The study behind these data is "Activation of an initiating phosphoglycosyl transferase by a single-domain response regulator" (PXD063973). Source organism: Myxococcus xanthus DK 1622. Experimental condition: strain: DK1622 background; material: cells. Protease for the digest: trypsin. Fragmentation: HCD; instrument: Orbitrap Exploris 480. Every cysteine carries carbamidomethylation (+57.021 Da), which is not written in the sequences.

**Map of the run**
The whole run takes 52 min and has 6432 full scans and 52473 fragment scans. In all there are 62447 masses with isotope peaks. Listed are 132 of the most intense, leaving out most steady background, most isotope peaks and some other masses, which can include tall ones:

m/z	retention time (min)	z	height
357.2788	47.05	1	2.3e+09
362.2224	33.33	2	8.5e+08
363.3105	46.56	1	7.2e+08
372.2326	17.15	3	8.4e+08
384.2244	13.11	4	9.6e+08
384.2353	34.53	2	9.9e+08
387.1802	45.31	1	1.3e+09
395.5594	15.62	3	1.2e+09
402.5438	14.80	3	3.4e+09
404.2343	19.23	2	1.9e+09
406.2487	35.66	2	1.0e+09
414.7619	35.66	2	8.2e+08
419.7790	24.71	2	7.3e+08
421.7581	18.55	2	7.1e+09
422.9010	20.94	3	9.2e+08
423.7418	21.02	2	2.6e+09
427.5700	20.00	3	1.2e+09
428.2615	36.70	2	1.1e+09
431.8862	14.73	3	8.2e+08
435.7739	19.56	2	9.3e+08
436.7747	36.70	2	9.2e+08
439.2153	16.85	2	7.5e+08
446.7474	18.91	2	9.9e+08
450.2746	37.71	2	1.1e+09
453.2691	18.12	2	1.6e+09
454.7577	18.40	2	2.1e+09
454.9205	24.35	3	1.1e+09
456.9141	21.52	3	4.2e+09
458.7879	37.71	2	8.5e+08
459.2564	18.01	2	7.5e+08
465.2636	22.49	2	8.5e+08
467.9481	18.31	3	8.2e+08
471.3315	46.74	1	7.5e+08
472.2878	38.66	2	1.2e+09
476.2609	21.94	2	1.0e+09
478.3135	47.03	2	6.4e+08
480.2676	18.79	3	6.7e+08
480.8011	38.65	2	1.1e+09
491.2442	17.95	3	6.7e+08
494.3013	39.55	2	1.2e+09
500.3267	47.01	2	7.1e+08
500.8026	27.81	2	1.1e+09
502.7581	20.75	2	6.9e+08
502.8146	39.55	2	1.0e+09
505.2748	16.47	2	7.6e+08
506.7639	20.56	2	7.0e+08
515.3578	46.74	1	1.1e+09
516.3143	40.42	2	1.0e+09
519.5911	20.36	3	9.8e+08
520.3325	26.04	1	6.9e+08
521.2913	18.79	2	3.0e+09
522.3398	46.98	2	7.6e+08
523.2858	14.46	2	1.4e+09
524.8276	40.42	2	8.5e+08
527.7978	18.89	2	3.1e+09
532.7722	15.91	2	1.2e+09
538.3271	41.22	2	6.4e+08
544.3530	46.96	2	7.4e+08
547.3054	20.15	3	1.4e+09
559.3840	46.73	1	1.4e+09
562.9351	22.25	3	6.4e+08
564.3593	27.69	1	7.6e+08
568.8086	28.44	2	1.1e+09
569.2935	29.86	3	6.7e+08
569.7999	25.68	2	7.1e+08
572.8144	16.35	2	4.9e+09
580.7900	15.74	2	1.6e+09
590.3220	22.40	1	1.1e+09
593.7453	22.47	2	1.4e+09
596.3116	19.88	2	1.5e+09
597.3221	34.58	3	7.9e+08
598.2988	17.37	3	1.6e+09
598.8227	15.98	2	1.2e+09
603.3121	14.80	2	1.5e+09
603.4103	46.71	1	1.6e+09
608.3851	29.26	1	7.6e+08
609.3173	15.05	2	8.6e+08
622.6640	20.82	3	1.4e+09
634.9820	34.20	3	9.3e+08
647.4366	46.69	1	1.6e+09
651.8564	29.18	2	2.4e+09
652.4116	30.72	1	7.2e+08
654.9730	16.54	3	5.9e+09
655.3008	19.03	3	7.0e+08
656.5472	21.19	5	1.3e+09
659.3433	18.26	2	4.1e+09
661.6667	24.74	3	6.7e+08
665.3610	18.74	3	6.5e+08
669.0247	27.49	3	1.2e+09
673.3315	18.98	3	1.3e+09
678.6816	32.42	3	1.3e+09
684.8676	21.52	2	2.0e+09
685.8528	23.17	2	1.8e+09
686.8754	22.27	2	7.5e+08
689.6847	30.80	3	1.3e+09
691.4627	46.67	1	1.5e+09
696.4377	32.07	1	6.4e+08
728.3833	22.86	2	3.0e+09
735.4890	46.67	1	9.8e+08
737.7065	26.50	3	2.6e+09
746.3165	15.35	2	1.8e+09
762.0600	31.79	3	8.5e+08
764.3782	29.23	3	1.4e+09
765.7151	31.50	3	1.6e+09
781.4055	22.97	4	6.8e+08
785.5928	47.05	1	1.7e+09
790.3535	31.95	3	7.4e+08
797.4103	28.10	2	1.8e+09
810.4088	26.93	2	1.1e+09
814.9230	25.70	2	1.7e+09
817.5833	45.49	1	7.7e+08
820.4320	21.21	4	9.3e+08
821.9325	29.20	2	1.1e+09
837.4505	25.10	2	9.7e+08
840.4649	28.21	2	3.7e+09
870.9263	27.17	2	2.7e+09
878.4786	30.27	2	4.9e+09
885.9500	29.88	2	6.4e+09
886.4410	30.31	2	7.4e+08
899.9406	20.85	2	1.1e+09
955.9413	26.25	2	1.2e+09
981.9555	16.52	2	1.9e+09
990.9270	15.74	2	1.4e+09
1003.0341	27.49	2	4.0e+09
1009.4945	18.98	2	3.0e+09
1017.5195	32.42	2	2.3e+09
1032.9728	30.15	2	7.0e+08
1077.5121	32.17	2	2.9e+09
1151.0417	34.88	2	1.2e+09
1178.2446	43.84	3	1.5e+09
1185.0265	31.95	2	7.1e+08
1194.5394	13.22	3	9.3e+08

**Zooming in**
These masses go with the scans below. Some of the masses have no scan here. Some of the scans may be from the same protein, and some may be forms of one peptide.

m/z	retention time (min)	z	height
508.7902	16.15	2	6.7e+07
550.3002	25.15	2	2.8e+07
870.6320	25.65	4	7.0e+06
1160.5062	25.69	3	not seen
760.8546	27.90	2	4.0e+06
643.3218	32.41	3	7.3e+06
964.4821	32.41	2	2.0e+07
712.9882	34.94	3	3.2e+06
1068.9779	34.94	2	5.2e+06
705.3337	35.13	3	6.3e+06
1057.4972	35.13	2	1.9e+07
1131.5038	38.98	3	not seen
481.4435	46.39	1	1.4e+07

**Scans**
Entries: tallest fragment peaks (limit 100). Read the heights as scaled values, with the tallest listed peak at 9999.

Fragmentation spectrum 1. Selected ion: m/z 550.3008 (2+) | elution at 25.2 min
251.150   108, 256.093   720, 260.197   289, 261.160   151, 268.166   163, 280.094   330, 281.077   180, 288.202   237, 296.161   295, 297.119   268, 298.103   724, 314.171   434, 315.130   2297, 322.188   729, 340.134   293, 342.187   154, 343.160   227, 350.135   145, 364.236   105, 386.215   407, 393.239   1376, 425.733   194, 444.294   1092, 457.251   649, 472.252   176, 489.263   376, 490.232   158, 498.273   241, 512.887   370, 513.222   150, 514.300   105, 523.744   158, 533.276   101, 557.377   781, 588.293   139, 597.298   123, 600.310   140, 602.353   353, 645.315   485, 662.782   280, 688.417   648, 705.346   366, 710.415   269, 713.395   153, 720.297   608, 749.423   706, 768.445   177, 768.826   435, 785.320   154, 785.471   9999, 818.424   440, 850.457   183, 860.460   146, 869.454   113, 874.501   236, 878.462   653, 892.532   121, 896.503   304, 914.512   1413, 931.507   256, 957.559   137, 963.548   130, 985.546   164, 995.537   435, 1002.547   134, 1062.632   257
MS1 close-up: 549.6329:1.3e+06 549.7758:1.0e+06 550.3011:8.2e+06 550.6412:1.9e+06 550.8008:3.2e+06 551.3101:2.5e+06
Interpretation: NAEPMLGVIR, 99%
Source protein: Vitamin B12-dependent ribonucleotide reductase (MXAN_2925, Q1D887)
Peak annotations: y2 at 288.202, b3-H2O at 297.119, b3-NH3 at 298.103, b3 at 315.130, int. PML at 342.187, y7^2 at 393.239, y4 at 444.294, int. PMLGV at 498.273, y5 at 557.377, y6 at 688.417, y7-NH3 at 768.445, y7 at 785.471, y8-H2O at 896.503, y8 at 914.512, y9 at 985.546

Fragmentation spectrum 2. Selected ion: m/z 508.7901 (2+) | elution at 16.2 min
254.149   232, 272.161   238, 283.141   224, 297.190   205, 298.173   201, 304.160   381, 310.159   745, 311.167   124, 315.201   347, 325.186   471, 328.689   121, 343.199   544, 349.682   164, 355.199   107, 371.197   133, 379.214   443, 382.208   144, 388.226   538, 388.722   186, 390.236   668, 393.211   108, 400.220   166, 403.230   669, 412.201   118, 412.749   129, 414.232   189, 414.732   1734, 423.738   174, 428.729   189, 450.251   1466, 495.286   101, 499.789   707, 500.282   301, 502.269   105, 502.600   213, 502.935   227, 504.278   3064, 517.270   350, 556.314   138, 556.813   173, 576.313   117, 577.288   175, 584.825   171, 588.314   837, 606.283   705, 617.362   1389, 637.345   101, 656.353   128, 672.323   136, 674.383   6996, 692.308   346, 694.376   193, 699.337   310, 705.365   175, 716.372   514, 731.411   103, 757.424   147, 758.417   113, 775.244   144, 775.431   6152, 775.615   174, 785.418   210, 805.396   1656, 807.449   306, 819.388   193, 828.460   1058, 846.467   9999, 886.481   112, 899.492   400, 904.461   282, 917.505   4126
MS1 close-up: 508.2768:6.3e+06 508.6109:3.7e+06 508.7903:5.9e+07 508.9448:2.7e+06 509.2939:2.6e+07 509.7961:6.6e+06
Interpretation: VAATGLTVER, 99%
Source protein: Vitamin B12-dependent ribonucleotide reductase (MXAN_2925, Q1D887)
Peak annotations: int. TGL-H2O at 254.149, int. TGL at 272.161, y2 at 304.160, a4 at 315.201, b4-H2O at 325.186, y6-H2O^2 at 328.689, b4 at 343.199, y7-H2O^2 at 379.214, b5-H2O at 382.208, b5 at 400.220, y3 at 403.230, y8-H2O^2 at 414.732, y8^2 at 423.738, y9-H2O^2 at 450.251, precursor-H2O^2 at 499.789, precursor-NH3^2 at 500.282, y4 at 504.278, y5 at 617.362, y6 at 674.383, y7-H2O at 757.424, y7 at 775.431, y8-H2O at 828.460, y8 at 846.467, y9-H2O at 899.492, y9 at 917.505

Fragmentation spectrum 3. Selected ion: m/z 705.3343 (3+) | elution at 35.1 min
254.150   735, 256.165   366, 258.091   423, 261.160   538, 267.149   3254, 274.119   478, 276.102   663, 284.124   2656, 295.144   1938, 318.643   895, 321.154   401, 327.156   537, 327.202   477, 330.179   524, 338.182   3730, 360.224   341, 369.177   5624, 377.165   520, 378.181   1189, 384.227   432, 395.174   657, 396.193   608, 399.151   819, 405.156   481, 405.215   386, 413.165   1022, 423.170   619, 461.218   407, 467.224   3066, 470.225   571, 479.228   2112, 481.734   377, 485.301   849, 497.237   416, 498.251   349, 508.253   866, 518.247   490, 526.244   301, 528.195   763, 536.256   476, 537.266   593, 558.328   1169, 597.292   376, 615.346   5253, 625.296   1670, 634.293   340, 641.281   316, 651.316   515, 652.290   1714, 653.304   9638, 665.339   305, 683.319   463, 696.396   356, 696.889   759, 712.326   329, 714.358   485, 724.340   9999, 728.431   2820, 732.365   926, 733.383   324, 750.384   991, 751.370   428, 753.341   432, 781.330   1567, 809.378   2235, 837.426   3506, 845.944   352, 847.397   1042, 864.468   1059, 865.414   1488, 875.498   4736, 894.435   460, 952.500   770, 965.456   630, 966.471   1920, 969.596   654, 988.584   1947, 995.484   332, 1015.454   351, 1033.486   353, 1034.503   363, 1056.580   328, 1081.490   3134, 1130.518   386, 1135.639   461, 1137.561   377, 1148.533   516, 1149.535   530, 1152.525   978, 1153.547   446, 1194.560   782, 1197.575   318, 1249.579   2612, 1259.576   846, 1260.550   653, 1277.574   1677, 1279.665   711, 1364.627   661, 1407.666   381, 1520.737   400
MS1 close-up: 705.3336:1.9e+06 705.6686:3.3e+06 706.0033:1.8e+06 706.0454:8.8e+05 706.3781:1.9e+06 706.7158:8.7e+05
Interpretation: FFTTPGVDPADELAWEYR, 99%
Source protein: Vitamin B12-dependent ribonucleotide reductase (MXAN_2925, Q1D887)
Peak annotations: int. PGV at 254.150, a2 at 267.149, int. DPA at 284.124, b2 at 295.144, y4-NH3^2 at 318.643, y2-NH3 at 321.154, y4^2 at 327.156, y2 at 338.182, int. PGVD at 369.177, b3-H2O at 378.181, b3 at 396.193, int. DPAD at 399.151, int. PADE at 413.165, y3 at 467.224, b4-H2O at 479.228, b4 at 497.237, int. PGVDPA at 537.266, int. PADELA at 597.292, y10^2 at 625.296, b6 at 651.316, y4 at 653.304, y5 at 724.340, b7-H2O at 732.365, b7 at 750.384, y14^2 at 809.378, y6 at 837.426, b8-H2O at 847.397, b8 at 865.414, y7 at 966.471, b10 at 1033.486, y8 at 1081.490, b11-H2O at 1130.518, b11 at 1148.533, b11 M+1 at 1149.535, y9 at 1152.525, y10 at 1249.579, b12-H2O at 1259.576, b12 at 1277.574, y11 at 1364.627

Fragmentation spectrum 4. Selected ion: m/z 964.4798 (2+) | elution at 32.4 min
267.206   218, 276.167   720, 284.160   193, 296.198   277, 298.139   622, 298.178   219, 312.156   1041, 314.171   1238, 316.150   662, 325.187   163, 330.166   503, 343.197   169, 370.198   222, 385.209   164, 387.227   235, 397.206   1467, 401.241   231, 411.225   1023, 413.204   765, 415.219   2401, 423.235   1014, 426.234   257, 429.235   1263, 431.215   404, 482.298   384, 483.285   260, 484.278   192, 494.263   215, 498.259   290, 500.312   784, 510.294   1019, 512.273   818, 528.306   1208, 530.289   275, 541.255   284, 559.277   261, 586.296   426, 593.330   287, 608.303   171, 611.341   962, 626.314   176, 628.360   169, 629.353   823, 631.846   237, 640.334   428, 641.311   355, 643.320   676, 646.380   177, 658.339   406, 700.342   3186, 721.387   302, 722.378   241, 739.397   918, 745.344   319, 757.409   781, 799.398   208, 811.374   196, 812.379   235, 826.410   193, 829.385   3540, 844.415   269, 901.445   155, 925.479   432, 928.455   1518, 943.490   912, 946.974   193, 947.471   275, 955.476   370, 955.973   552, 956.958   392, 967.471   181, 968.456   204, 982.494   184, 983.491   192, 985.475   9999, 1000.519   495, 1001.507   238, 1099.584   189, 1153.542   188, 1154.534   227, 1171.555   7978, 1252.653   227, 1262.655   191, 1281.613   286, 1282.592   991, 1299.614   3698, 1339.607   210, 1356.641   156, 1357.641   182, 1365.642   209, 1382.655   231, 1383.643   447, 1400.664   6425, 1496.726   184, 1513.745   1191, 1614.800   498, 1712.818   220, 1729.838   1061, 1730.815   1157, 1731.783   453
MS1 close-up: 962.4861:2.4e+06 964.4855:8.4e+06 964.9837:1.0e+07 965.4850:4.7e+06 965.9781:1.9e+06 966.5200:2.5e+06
Interpretation: VVDTLTQWGVEGGYFTR, 99%
Source protein: Vitamin B12-dependent ribonucleotide reductase (MXAN_2925, Q1D887)
Peak annotations: y2 at 276.167, int. VDT-H2O at 298.139, int. DTL-H2O at 312.156, b3 at 314.171, int. VDT at 316.150, int. LTQ-H2O at 325.187, int. DTL at 330.166, int. LTQ at 343.197, a4 at 387.227, b4-H2O at 397.206, b4 at 415.219, y3 at 423.235, int. VDTL at 429.235, int. DTLT at 431.215, a5 at 500.312, b5-H2O at 510.294, b5 at 528.306, y4 at 586.296, b6-H2O at 611.341, b6 at 629.353, y11-H2O^2 at 641.311, y5 at 643.320, y6 at 700.342, b7-H2O at 739.397, b7 at 757.409, y7-H2O at 811.374, y7 at 829.385, b8-H2O at 925.479, y8 at 928.455, b8 at 943.490, precursor-H2O^2 at 955.476, precursor-NH3^2 at 955.973, y9-H2O at 967.471, y9-NH3 at 968.456, b9-H2O at 982.494, b9-NH3 at 983.491, y9 at 985.475, b9 at 1000.519, b10 at 1099.584, y10-H2O at 1153.542, y10-NH3 at 1154.534, y10 at 1171.555, y11-H2O at 1281.613, y11-NH3 at 1282.592, y11 at 1299.614, y12-H2O at 1382.655, y12-NH3 at 1383.643, y12 at 1400.664, y13-NH3 at 1496.726, y13 at 1513.745, y14 at 1614.800

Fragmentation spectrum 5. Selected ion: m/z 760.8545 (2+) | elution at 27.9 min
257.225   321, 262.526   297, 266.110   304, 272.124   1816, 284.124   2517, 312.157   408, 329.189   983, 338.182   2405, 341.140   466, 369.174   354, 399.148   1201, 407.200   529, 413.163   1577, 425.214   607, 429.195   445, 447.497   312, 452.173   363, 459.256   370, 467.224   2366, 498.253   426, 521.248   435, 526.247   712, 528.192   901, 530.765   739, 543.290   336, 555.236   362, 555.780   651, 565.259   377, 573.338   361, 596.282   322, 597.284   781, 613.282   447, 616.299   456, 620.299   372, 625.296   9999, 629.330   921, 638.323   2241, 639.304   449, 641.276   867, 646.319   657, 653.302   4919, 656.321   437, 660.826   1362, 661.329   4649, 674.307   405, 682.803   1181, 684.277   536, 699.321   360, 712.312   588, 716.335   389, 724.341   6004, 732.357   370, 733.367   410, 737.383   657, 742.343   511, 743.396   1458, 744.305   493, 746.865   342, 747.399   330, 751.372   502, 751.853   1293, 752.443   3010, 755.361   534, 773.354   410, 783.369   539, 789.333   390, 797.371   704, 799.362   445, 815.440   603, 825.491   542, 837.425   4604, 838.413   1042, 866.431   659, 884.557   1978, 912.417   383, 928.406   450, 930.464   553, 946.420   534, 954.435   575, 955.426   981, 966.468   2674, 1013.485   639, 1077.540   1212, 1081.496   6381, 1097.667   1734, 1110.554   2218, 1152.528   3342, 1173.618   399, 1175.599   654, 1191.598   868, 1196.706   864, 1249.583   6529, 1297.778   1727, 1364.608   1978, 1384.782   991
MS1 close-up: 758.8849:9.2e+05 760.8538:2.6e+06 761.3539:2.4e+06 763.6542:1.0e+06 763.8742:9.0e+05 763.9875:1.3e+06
Relative to scan 3, this peptide measures about 593.29 Da lighter. Shared peaks include that scan's y5, y6, y7, y8, y9, y10, y10^2 and y11. Moved by the same mass: that scan's b8 to 272.124 (b3 here), b11 to 555.236 (b6 here), b12 to 684.277 (b7 here).
Interpretation: GVDPADELAWEYR, 99%
Source protein: Vitamin B12-dependent ribonucleotide reductase (MXAN_2925, Q1D887)
Peak annotations: b3 at 272.124, int. DPA at 284.124, int. VDP at 312.157, y2 at 338.182, b4 at 369.174, int. DPAD at 399.148, int. PADE at 413.163, int. ADEL at 429.195, y3 at 467.224, int. PADEL at 526.247, b6 at 555.236, int. PADELA at 597.284, y10^2 at 625.296, y4 at 653.302, y11^2 at 682.803, b7 at 684.277, y5 at 724.341, precursor-H2O^2 at 751.853, b8 at 797.371, y6 at 837.425, y7 at 966.468, y8 at 1081.496, y9 at 1152.528, y10 at 1249.583, y11 at 1364.608

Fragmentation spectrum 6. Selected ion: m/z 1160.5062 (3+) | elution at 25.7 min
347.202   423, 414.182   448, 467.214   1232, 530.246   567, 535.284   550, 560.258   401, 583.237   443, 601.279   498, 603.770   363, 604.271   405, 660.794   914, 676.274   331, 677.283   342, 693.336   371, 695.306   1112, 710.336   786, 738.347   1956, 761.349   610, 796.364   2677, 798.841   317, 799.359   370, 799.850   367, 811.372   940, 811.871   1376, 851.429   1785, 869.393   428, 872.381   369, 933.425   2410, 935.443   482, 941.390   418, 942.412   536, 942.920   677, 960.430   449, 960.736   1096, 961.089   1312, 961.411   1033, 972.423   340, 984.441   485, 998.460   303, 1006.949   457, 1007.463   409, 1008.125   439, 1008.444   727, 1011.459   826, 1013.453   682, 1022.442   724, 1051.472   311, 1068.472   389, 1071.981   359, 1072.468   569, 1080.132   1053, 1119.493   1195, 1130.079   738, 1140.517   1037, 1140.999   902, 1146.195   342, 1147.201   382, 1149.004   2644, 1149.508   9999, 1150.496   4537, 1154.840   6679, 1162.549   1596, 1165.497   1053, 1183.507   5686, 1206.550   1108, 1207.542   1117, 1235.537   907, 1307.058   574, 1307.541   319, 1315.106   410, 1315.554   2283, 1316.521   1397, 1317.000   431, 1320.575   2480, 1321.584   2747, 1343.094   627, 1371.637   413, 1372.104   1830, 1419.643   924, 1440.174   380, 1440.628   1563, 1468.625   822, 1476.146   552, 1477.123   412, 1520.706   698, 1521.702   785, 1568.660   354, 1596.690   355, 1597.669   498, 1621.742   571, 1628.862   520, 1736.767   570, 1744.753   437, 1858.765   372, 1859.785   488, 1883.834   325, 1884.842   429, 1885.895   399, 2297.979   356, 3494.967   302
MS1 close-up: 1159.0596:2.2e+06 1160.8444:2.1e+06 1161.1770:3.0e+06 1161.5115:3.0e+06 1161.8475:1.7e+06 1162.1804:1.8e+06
Interpretation: EISEAAHLCGDPGMQFDTTVNSWHTCSTTAR, 98%
Source protein: Vitamin B12-dependent ribonucleotide reductase (MXAN_2925, Q1D887)
Peak annotations: y3 at 347.202, int. PGMQ at 414.182, y8^2 at 467.214, b5 at 530.246, y5 at 535.284, y9^2 at 560.258, b6 at 601.279, y10^2 at 603.770, y10^2 M+1 at 604.271, y11^2 at 660.794, int. PGMQFD at 676.274, y6 at 695.306, y12^2 at 710.336, b7 at 738.347, y7 at 796.364, b15^2 at 798.841, y14^2 at 811.372, y14^2 M+1 at 811.871, b8 at 851.429, b16^2 at 872.381, y8 at 933.425, y16^2 at 942.412, y16^2 M+1 at 942.920, b9 at 1011.459, b19-NH3^2 at 1022.442, b10 at 1068.472, y18^2 at 1071.981, y9 at 1119.493, y20-NH3^2 at 1140.517, y20^2 at 1149.004, precursor-NH3^3 at 1154.840, b11-H2O at 1165.497, b11 at 1183.507, y10 at 1206.550, y11 at 1320.575, y11 M+1 at 1321.584, y12 at 1419.643, a14 at 1440.628, b14 at 1468.625, y13 at 1520.706, y13 M+1 at 1521.702, b15 at 1596.690, y14 at 1621.742, y15 at 1736.767, b17 at 1858.765, y16 at 1883.834, y16 M+1 at 1884.842

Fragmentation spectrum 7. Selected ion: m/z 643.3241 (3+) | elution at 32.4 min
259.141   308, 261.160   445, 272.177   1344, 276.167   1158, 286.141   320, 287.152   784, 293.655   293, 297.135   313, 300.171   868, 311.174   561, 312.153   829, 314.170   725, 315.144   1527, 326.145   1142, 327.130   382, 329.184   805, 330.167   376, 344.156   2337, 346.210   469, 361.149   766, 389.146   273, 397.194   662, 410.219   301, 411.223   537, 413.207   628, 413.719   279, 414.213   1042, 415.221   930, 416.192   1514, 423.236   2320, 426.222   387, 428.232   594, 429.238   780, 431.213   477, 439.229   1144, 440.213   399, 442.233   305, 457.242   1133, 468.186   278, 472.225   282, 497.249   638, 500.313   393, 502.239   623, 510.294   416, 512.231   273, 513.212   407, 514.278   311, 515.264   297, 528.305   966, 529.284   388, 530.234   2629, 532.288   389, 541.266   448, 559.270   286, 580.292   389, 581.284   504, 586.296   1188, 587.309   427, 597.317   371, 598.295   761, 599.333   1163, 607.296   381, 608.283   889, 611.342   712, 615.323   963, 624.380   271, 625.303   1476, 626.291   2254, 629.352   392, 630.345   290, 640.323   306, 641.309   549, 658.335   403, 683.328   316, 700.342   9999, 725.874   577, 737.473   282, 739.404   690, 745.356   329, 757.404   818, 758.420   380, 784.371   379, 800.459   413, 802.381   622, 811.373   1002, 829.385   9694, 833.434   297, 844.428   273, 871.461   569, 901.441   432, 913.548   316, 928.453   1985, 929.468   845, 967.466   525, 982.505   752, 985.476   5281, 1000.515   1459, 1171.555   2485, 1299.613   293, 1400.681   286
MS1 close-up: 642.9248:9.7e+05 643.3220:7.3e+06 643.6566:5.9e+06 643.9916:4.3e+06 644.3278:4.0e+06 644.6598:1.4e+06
Same neutral mass as scan 4, at another charge and at about the same time. Recurring here: that scan's y3, y4, y6, y7, y8, y9, y10 and y11.
Interpretation: VVDTLTQWGVEGGYFTR, 99%
Source protein: Vitamin B12-dependent ribonucleotide reductase (MXAN_2925, Q1D887)
Peak annotations: y2-NH3 at 259.141, y2 at 276.167, int. GVE at 286.141, int. QW-CO at 287.152, y4^2 at 293.655, int. DTL-H2O at 312.153, b3 at 314.170, int. QW at 315.144, int. DTL at 330.167, b4 at 415.221, int. TQW at 416.192, y3 at 423.236, int. VDTL at 429.238, int. DTLT at 431.213, a5 at 500.313, b5-H2O at 510.294, b5 at 528.305, y4 at 586.296, b6-H2O at 611.342, y5-NH3 at 626.291, b6 at 629.352, y11-H2O^2 at 641.309, y6 at 700.342, b7-H2O at 739.404, b7 at 757.404, y7-H2O at 811.373, y7 at 829.385, y8 at 928.453, y9-H2O at 967.466, b9-H2O at 982.505, y9 at 985.476, b9 at 1000.515, y10 at 1171.555, y11 at 1299.613

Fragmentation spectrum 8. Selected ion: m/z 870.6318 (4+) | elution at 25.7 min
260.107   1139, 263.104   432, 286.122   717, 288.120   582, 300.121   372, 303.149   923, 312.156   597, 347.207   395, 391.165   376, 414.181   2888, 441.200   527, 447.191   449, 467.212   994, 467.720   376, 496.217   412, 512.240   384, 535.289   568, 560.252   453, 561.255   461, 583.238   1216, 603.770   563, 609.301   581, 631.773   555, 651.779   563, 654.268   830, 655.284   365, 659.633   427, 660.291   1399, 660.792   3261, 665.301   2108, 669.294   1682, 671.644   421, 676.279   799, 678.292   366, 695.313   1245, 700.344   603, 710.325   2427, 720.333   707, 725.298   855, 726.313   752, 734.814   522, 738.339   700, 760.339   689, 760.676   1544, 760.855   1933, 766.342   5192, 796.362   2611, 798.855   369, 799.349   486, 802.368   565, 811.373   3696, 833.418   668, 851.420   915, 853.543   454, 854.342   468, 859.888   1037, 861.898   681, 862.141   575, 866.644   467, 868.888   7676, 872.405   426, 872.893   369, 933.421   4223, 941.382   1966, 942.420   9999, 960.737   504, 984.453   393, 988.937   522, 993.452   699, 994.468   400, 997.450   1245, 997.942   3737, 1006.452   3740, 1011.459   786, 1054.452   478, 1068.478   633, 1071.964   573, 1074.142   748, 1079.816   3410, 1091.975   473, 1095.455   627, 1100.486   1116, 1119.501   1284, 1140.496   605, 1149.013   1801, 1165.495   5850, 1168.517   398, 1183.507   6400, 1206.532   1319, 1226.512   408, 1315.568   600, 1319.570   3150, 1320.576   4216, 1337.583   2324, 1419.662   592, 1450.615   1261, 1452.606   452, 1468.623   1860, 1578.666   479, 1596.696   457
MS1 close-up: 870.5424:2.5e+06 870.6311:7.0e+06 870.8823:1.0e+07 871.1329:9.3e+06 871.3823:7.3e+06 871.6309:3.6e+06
The same neutral mass as scan 6, at another charge and at about the same time. Recurring here: scan 6's y10^2, y11, y11^2, y12^2, y14^2, y16^2, y18^2 and y20^2.
Interpretation: EISEAAHLCGDPGMQFDTTVNSWHTCSTTAR, 99%
Source protein: Vitamin B12-dependent ribonucleotide reductase (MXAN_2925, Q1D887)
Peak annotations: int. MQ at 260.107, int. FD at 263.104, int. PGM at 286.122, int. SEA at 288.120, b3-H2O at 312.156, y3 at 347.207, int. QFD at 391.165, int. PGMQ at 414.181, b4-H2O at 441.200, y8^2 at 467.212, b5-H2O at 512.240, y5 at 535.289, y9^2 at 560.252, y10^2 at 603.770, b12-H2O^2 at 631.773, b13-H2O^2 at 660.291, y11^2 at 660.792, b13^2 at 669.294, int. PGMQFD at 676.279, y6-NH3 at 678.292, y6 at 695.313, y12^2 at 710.325, b7-H2O at 720.333, b14^2 at 734.814, b7 at 738.339, y13^2 at 760.855, y20^3 at 766.342, y7 at 796.362, y14-H2O^2 at 802.368, y14^2 at 811.373, b8-H2O at 833.418, b8 at 851.420, y15-H2O^2 at 859.888, y15^2 at 868.888, y8 at 933.421, y16^2 at 942.420, b9-H2O at 993.452, y17-H2O^2 at 997.450, y17-NH3^2 at 997.942, y17^2 at 1006.452, b9 at 1011.459, b10 at 1068.478, y18^2 at 1071.964, y19-NH3^2 at 1091.975, y19^2 at 1100.486, y9 at 1119.501, y20-NH3^2 at 1140.496, y20^2 at 1149.013, b11-H2O at 1165.495, b11 at 1183.507, y10 at 1206.532, y22-NH3^2 at 1226.512, b13-H2O at 1319.570, y11 at 1320.576, b13 at 1337.583, b14-H2O at 1450.615, b14 at 1468.623, b15-H2O at 1578.666, b15 at 1596.696

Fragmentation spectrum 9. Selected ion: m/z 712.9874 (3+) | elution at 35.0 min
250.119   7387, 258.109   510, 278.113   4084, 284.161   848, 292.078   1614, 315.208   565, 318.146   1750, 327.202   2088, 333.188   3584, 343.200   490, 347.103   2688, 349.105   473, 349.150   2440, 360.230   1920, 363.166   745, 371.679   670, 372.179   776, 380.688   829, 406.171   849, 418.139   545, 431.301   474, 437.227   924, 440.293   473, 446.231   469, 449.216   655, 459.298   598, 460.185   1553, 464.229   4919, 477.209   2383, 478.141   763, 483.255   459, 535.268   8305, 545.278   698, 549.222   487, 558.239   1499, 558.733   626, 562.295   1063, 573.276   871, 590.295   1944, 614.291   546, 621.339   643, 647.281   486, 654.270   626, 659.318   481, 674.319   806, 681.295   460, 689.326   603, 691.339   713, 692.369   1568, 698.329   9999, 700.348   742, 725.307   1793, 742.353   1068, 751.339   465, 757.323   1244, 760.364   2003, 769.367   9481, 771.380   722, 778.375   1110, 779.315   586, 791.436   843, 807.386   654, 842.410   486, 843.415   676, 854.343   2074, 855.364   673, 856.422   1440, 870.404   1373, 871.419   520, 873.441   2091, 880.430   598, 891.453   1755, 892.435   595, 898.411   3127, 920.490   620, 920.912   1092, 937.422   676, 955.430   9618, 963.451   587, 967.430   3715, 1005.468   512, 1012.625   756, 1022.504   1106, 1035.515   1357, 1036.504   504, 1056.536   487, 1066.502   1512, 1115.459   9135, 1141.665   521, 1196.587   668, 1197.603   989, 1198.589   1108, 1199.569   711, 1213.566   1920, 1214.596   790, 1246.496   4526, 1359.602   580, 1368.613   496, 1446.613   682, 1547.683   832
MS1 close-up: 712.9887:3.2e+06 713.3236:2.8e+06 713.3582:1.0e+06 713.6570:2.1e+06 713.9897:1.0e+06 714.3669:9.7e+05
Interpretation: NYAGAITSLMCGEAYAMSAR, 99%
Source protein: Vitamin B12-dependent ribonucleotide reductase (MXAN_2925, Q1D887)
Peak annotations: a2 at 250.119, int. GEA at 258.109, b2 at 278.113, int. MC at 292.078, y3 at 333.188, int. GAIT at 343.200, int. CGE at 347.103, b3 at 349.150, int. YAGA at 363.166, b4 at 406.171, int. CGEA at 418.139, a5 at 449.216, b5-NH3 at 460.185, y4 at 464.229, b5 at 477.209, int. MCGE at 478.141, y5 at 535.268, y10-H2O^2 at 549.222, y10^2 at 558.239, a6 at 562.295, b6-NH3 at 573.276, b6 at 590.295, b7-NH3 at 674.319, y6-NH3 at 681.295, b7 at 691.339, y6 at 698.329, b8-H2O at 760.364, y7 at 769.367, b8 at 778.375, b9-H2O at 873.441, b9 at 891.453, y8 at 898.411, y9-H2O at 937.422, y9 at 955.430, b10-NH3 at 1005.468, b10 at 1022.504, y10 at 1115.459, y11 at 1246.496, y12 at 1359.602, b13 at 1368.613, y13 at 1446.613, y14 at 1547.683
Apparently also in the isolation window: LNYDEVAAFLDR [z=2] - y5 at 621.339, y6 at 692.369, y7 at 791.436, y8 at 920.490, y9 at 1035.515

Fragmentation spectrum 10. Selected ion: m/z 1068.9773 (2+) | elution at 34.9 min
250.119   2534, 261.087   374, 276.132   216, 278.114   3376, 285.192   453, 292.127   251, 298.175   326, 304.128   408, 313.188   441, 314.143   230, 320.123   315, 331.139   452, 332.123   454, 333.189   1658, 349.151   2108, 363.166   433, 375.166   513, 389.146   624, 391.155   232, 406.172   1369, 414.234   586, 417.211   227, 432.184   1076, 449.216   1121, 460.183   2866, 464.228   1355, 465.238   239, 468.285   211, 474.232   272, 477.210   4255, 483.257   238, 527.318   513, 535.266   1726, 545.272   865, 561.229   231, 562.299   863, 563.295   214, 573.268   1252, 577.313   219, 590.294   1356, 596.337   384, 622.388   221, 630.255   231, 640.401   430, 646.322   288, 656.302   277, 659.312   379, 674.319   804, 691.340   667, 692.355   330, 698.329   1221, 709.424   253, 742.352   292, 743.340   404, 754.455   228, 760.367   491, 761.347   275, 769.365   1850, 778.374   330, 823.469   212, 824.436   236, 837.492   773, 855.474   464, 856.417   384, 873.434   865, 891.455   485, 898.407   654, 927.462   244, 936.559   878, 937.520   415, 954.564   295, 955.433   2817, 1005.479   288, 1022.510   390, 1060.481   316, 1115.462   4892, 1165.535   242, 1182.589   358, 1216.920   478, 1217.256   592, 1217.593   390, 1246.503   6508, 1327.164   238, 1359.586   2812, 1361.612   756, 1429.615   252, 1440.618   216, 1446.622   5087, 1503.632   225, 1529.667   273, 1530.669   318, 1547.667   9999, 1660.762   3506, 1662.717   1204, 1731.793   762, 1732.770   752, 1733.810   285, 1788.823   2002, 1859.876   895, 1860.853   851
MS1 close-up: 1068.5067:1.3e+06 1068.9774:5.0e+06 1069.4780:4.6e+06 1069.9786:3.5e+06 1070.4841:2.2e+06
Same neutral mass as scan 9, in a different charge state and at about the same time. Shared peaks include that scan's y7, y8, y9, y10, y11, y12, y13 and y14.
Interpretation: NYAGAITSLMCGEAYAMSAR, 99%
Source protein: Vitamin B12-dependent ribonucleotide reductase (MXAN_2925, Q1D887)
Peak annotations: a2 at 250.119, b2-NH3 at 261.087, b2 at 278.114, int. YAG at 292.127, int. AGAI at 313.188, b3-H2O at 331.139, b3-NH3 at 332.123, y3 at 333.189, b3 at 349.151, int. YAGA at 363.166, b4-NH3 at 389.146, b4 at 406.172, a5 at 449.216, b5-NH3 at 460.183, y4 at 464.228, b5 at 477.210, y5 at 535.266, a6 at 562.299, b6-NH3 at 573.268, b6 at 590.294, b7-NH3 at 674.319, b7 at 691.340, y6 at 698.329, b8-H2O at 760.367, b8-NH3 at 761.347, y7 at 769.365, b8 at 778.374, b9 at 891.455, y8 at 898.407, y9 at 955.433, b10-NH3 at 1005.479, y10 at 1115.462, y11 at 1246.503, y12 at 1359.586, y13 at 1446.622, y14-H2O at 1529.667, y14-H2O M+1 at 1530.669, y14 at 1547.667, y15 at 1660.762, y16 at 1731.793, y17 at 1788.823

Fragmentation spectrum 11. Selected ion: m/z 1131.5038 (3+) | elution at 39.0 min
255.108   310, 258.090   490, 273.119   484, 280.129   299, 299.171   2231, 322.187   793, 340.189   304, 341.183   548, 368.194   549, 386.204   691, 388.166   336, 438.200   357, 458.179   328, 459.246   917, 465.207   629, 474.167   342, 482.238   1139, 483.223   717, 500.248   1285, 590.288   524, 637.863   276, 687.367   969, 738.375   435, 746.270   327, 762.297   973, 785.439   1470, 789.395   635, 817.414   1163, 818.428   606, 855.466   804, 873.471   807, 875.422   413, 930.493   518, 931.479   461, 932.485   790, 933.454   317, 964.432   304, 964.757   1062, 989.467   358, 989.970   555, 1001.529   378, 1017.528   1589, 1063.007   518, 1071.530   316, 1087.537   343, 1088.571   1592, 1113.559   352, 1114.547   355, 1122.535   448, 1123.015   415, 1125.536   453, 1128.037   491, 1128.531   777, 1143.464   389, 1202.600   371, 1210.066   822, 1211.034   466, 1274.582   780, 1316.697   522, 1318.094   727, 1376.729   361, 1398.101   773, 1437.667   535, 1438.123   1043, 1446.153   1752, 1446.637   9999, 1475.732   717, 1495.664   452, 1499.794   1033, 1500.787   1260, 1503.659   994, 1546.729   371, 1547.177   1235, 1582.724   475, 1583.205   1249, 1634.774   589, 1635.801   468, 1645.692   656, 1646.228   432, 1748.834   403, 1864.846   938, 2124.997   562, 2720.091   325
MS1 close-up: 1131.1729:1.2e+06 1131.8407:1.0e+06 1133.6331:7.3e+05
Interpretation: INASNPCSEYMFLDDSACN(deam)LASLNLMHFR at M+1, 90%
Source protein: Vitamin B12-dependent ribonucleotide reductase (MXAN_2925, Q1D887)
Peak annotations: int. NAS-H2O at 255.108, int. PC at 258.090, int. NAS at 273.119, b3 at 299.171, y2 at 322.187, b4-H2O at 368.194, b4 at 386.204, y3 at 459.246, int. PCSE at 474.167, b5-H2O at 482.238, b5-NH3 at 483.223, b5 at 500.248, y4 at 590.288, y6 at 817.414, y15^2 at 875.422, y7 at 930.493, y17^2 at 989.467, y17^2 M+1 at 989.970, y8 at 1017.528, y18^2 at 1063.007, y9-NH3 at 1071.530, y9 at 1088.571, y19^2 at 1128.531, y20^2 at 1210.066, y21^2 at 1274.582, y11 at 1316.697, y22^2 at 1318.094, y23^2 at 1398.101, y24-NH3^2 at 1438.123, y24^2 at 1446.637, y25^2 at 1503.659, y26^2 at 1547.177, y14 at 1634.774, y16 at 1864.846, y18 at 2124.997

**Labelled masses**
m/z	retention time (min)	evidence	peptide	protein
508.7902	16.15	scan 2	VAATGLTVER	Vitamin B12-dependent ribonucleotide reductase (Q1D887)
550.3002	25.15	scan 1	NAEPMLGVIR	Vitamin B12-dependent ribonucleotide reductase (Q1D887)
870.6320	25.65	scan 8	EISEAAHLCGDPGMQFDTTVNSWHTCSTTAR	Vitamin B12-dependent ribonucleotide reductase (Q1D887)
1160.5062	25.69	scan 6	EISEAAHLCGDPGMQFDTTVNSWHTCSTTAR	Vitamin B12-dependent ribonucleotide reductase (Q1D887)
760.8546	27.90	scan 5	GVDPADELAWEYR	Vitamin B12-dependent ribonucleotide reductase (Q1D887)
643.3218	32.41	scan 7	VVDTLTQWGVEGGYFTR	Vitamin B12-dependent ribonucleotide reductase (Q1D887)
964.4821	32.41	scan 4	VVDTLTQWGVEGGYFTR	Vitamin B12-dependent ribonucleotide reductase (Q1D887)
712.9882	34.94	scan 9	NYAGAITSLMCGEAYAMSAR	Vitamin B12-dependent ribonucleotide reductase (Q1D887)
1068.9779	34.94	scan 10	NYAGAITSLMCGEAYAMSAR	Vitamin B12-dependent ribonucleotide reductase (Q1D887)
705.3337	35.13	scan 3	FFTTPGVDPADELAWEYR	Vitamin B12-dependent ribonucleotide reductase (Q1D887)
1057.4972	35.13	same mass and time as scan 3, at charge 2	FFTTPGVDPADELAWEYR	Vitamin B12-dependent ribonucleotide reductase (Q1D887)
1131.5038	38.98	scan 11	INASNPCSEYMFLDDSACN(deam)LASLNLMHFR at M+1	Vitamin B12-dependent ribonucleotide reductase (Q1D887)
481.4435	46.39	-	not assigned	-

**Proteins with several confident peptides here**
- Scans 1, 2, 3, 4, 5, 6, 7, 8, 9, 10 and 11: 8 peptides of Vitamin B12-dependent ribonucleotide reductase (MXAN_2925, Q1D887). These scans cover residues 24-51, 108-124, 334-393, 464-483 and 497-506 of its 930 residues.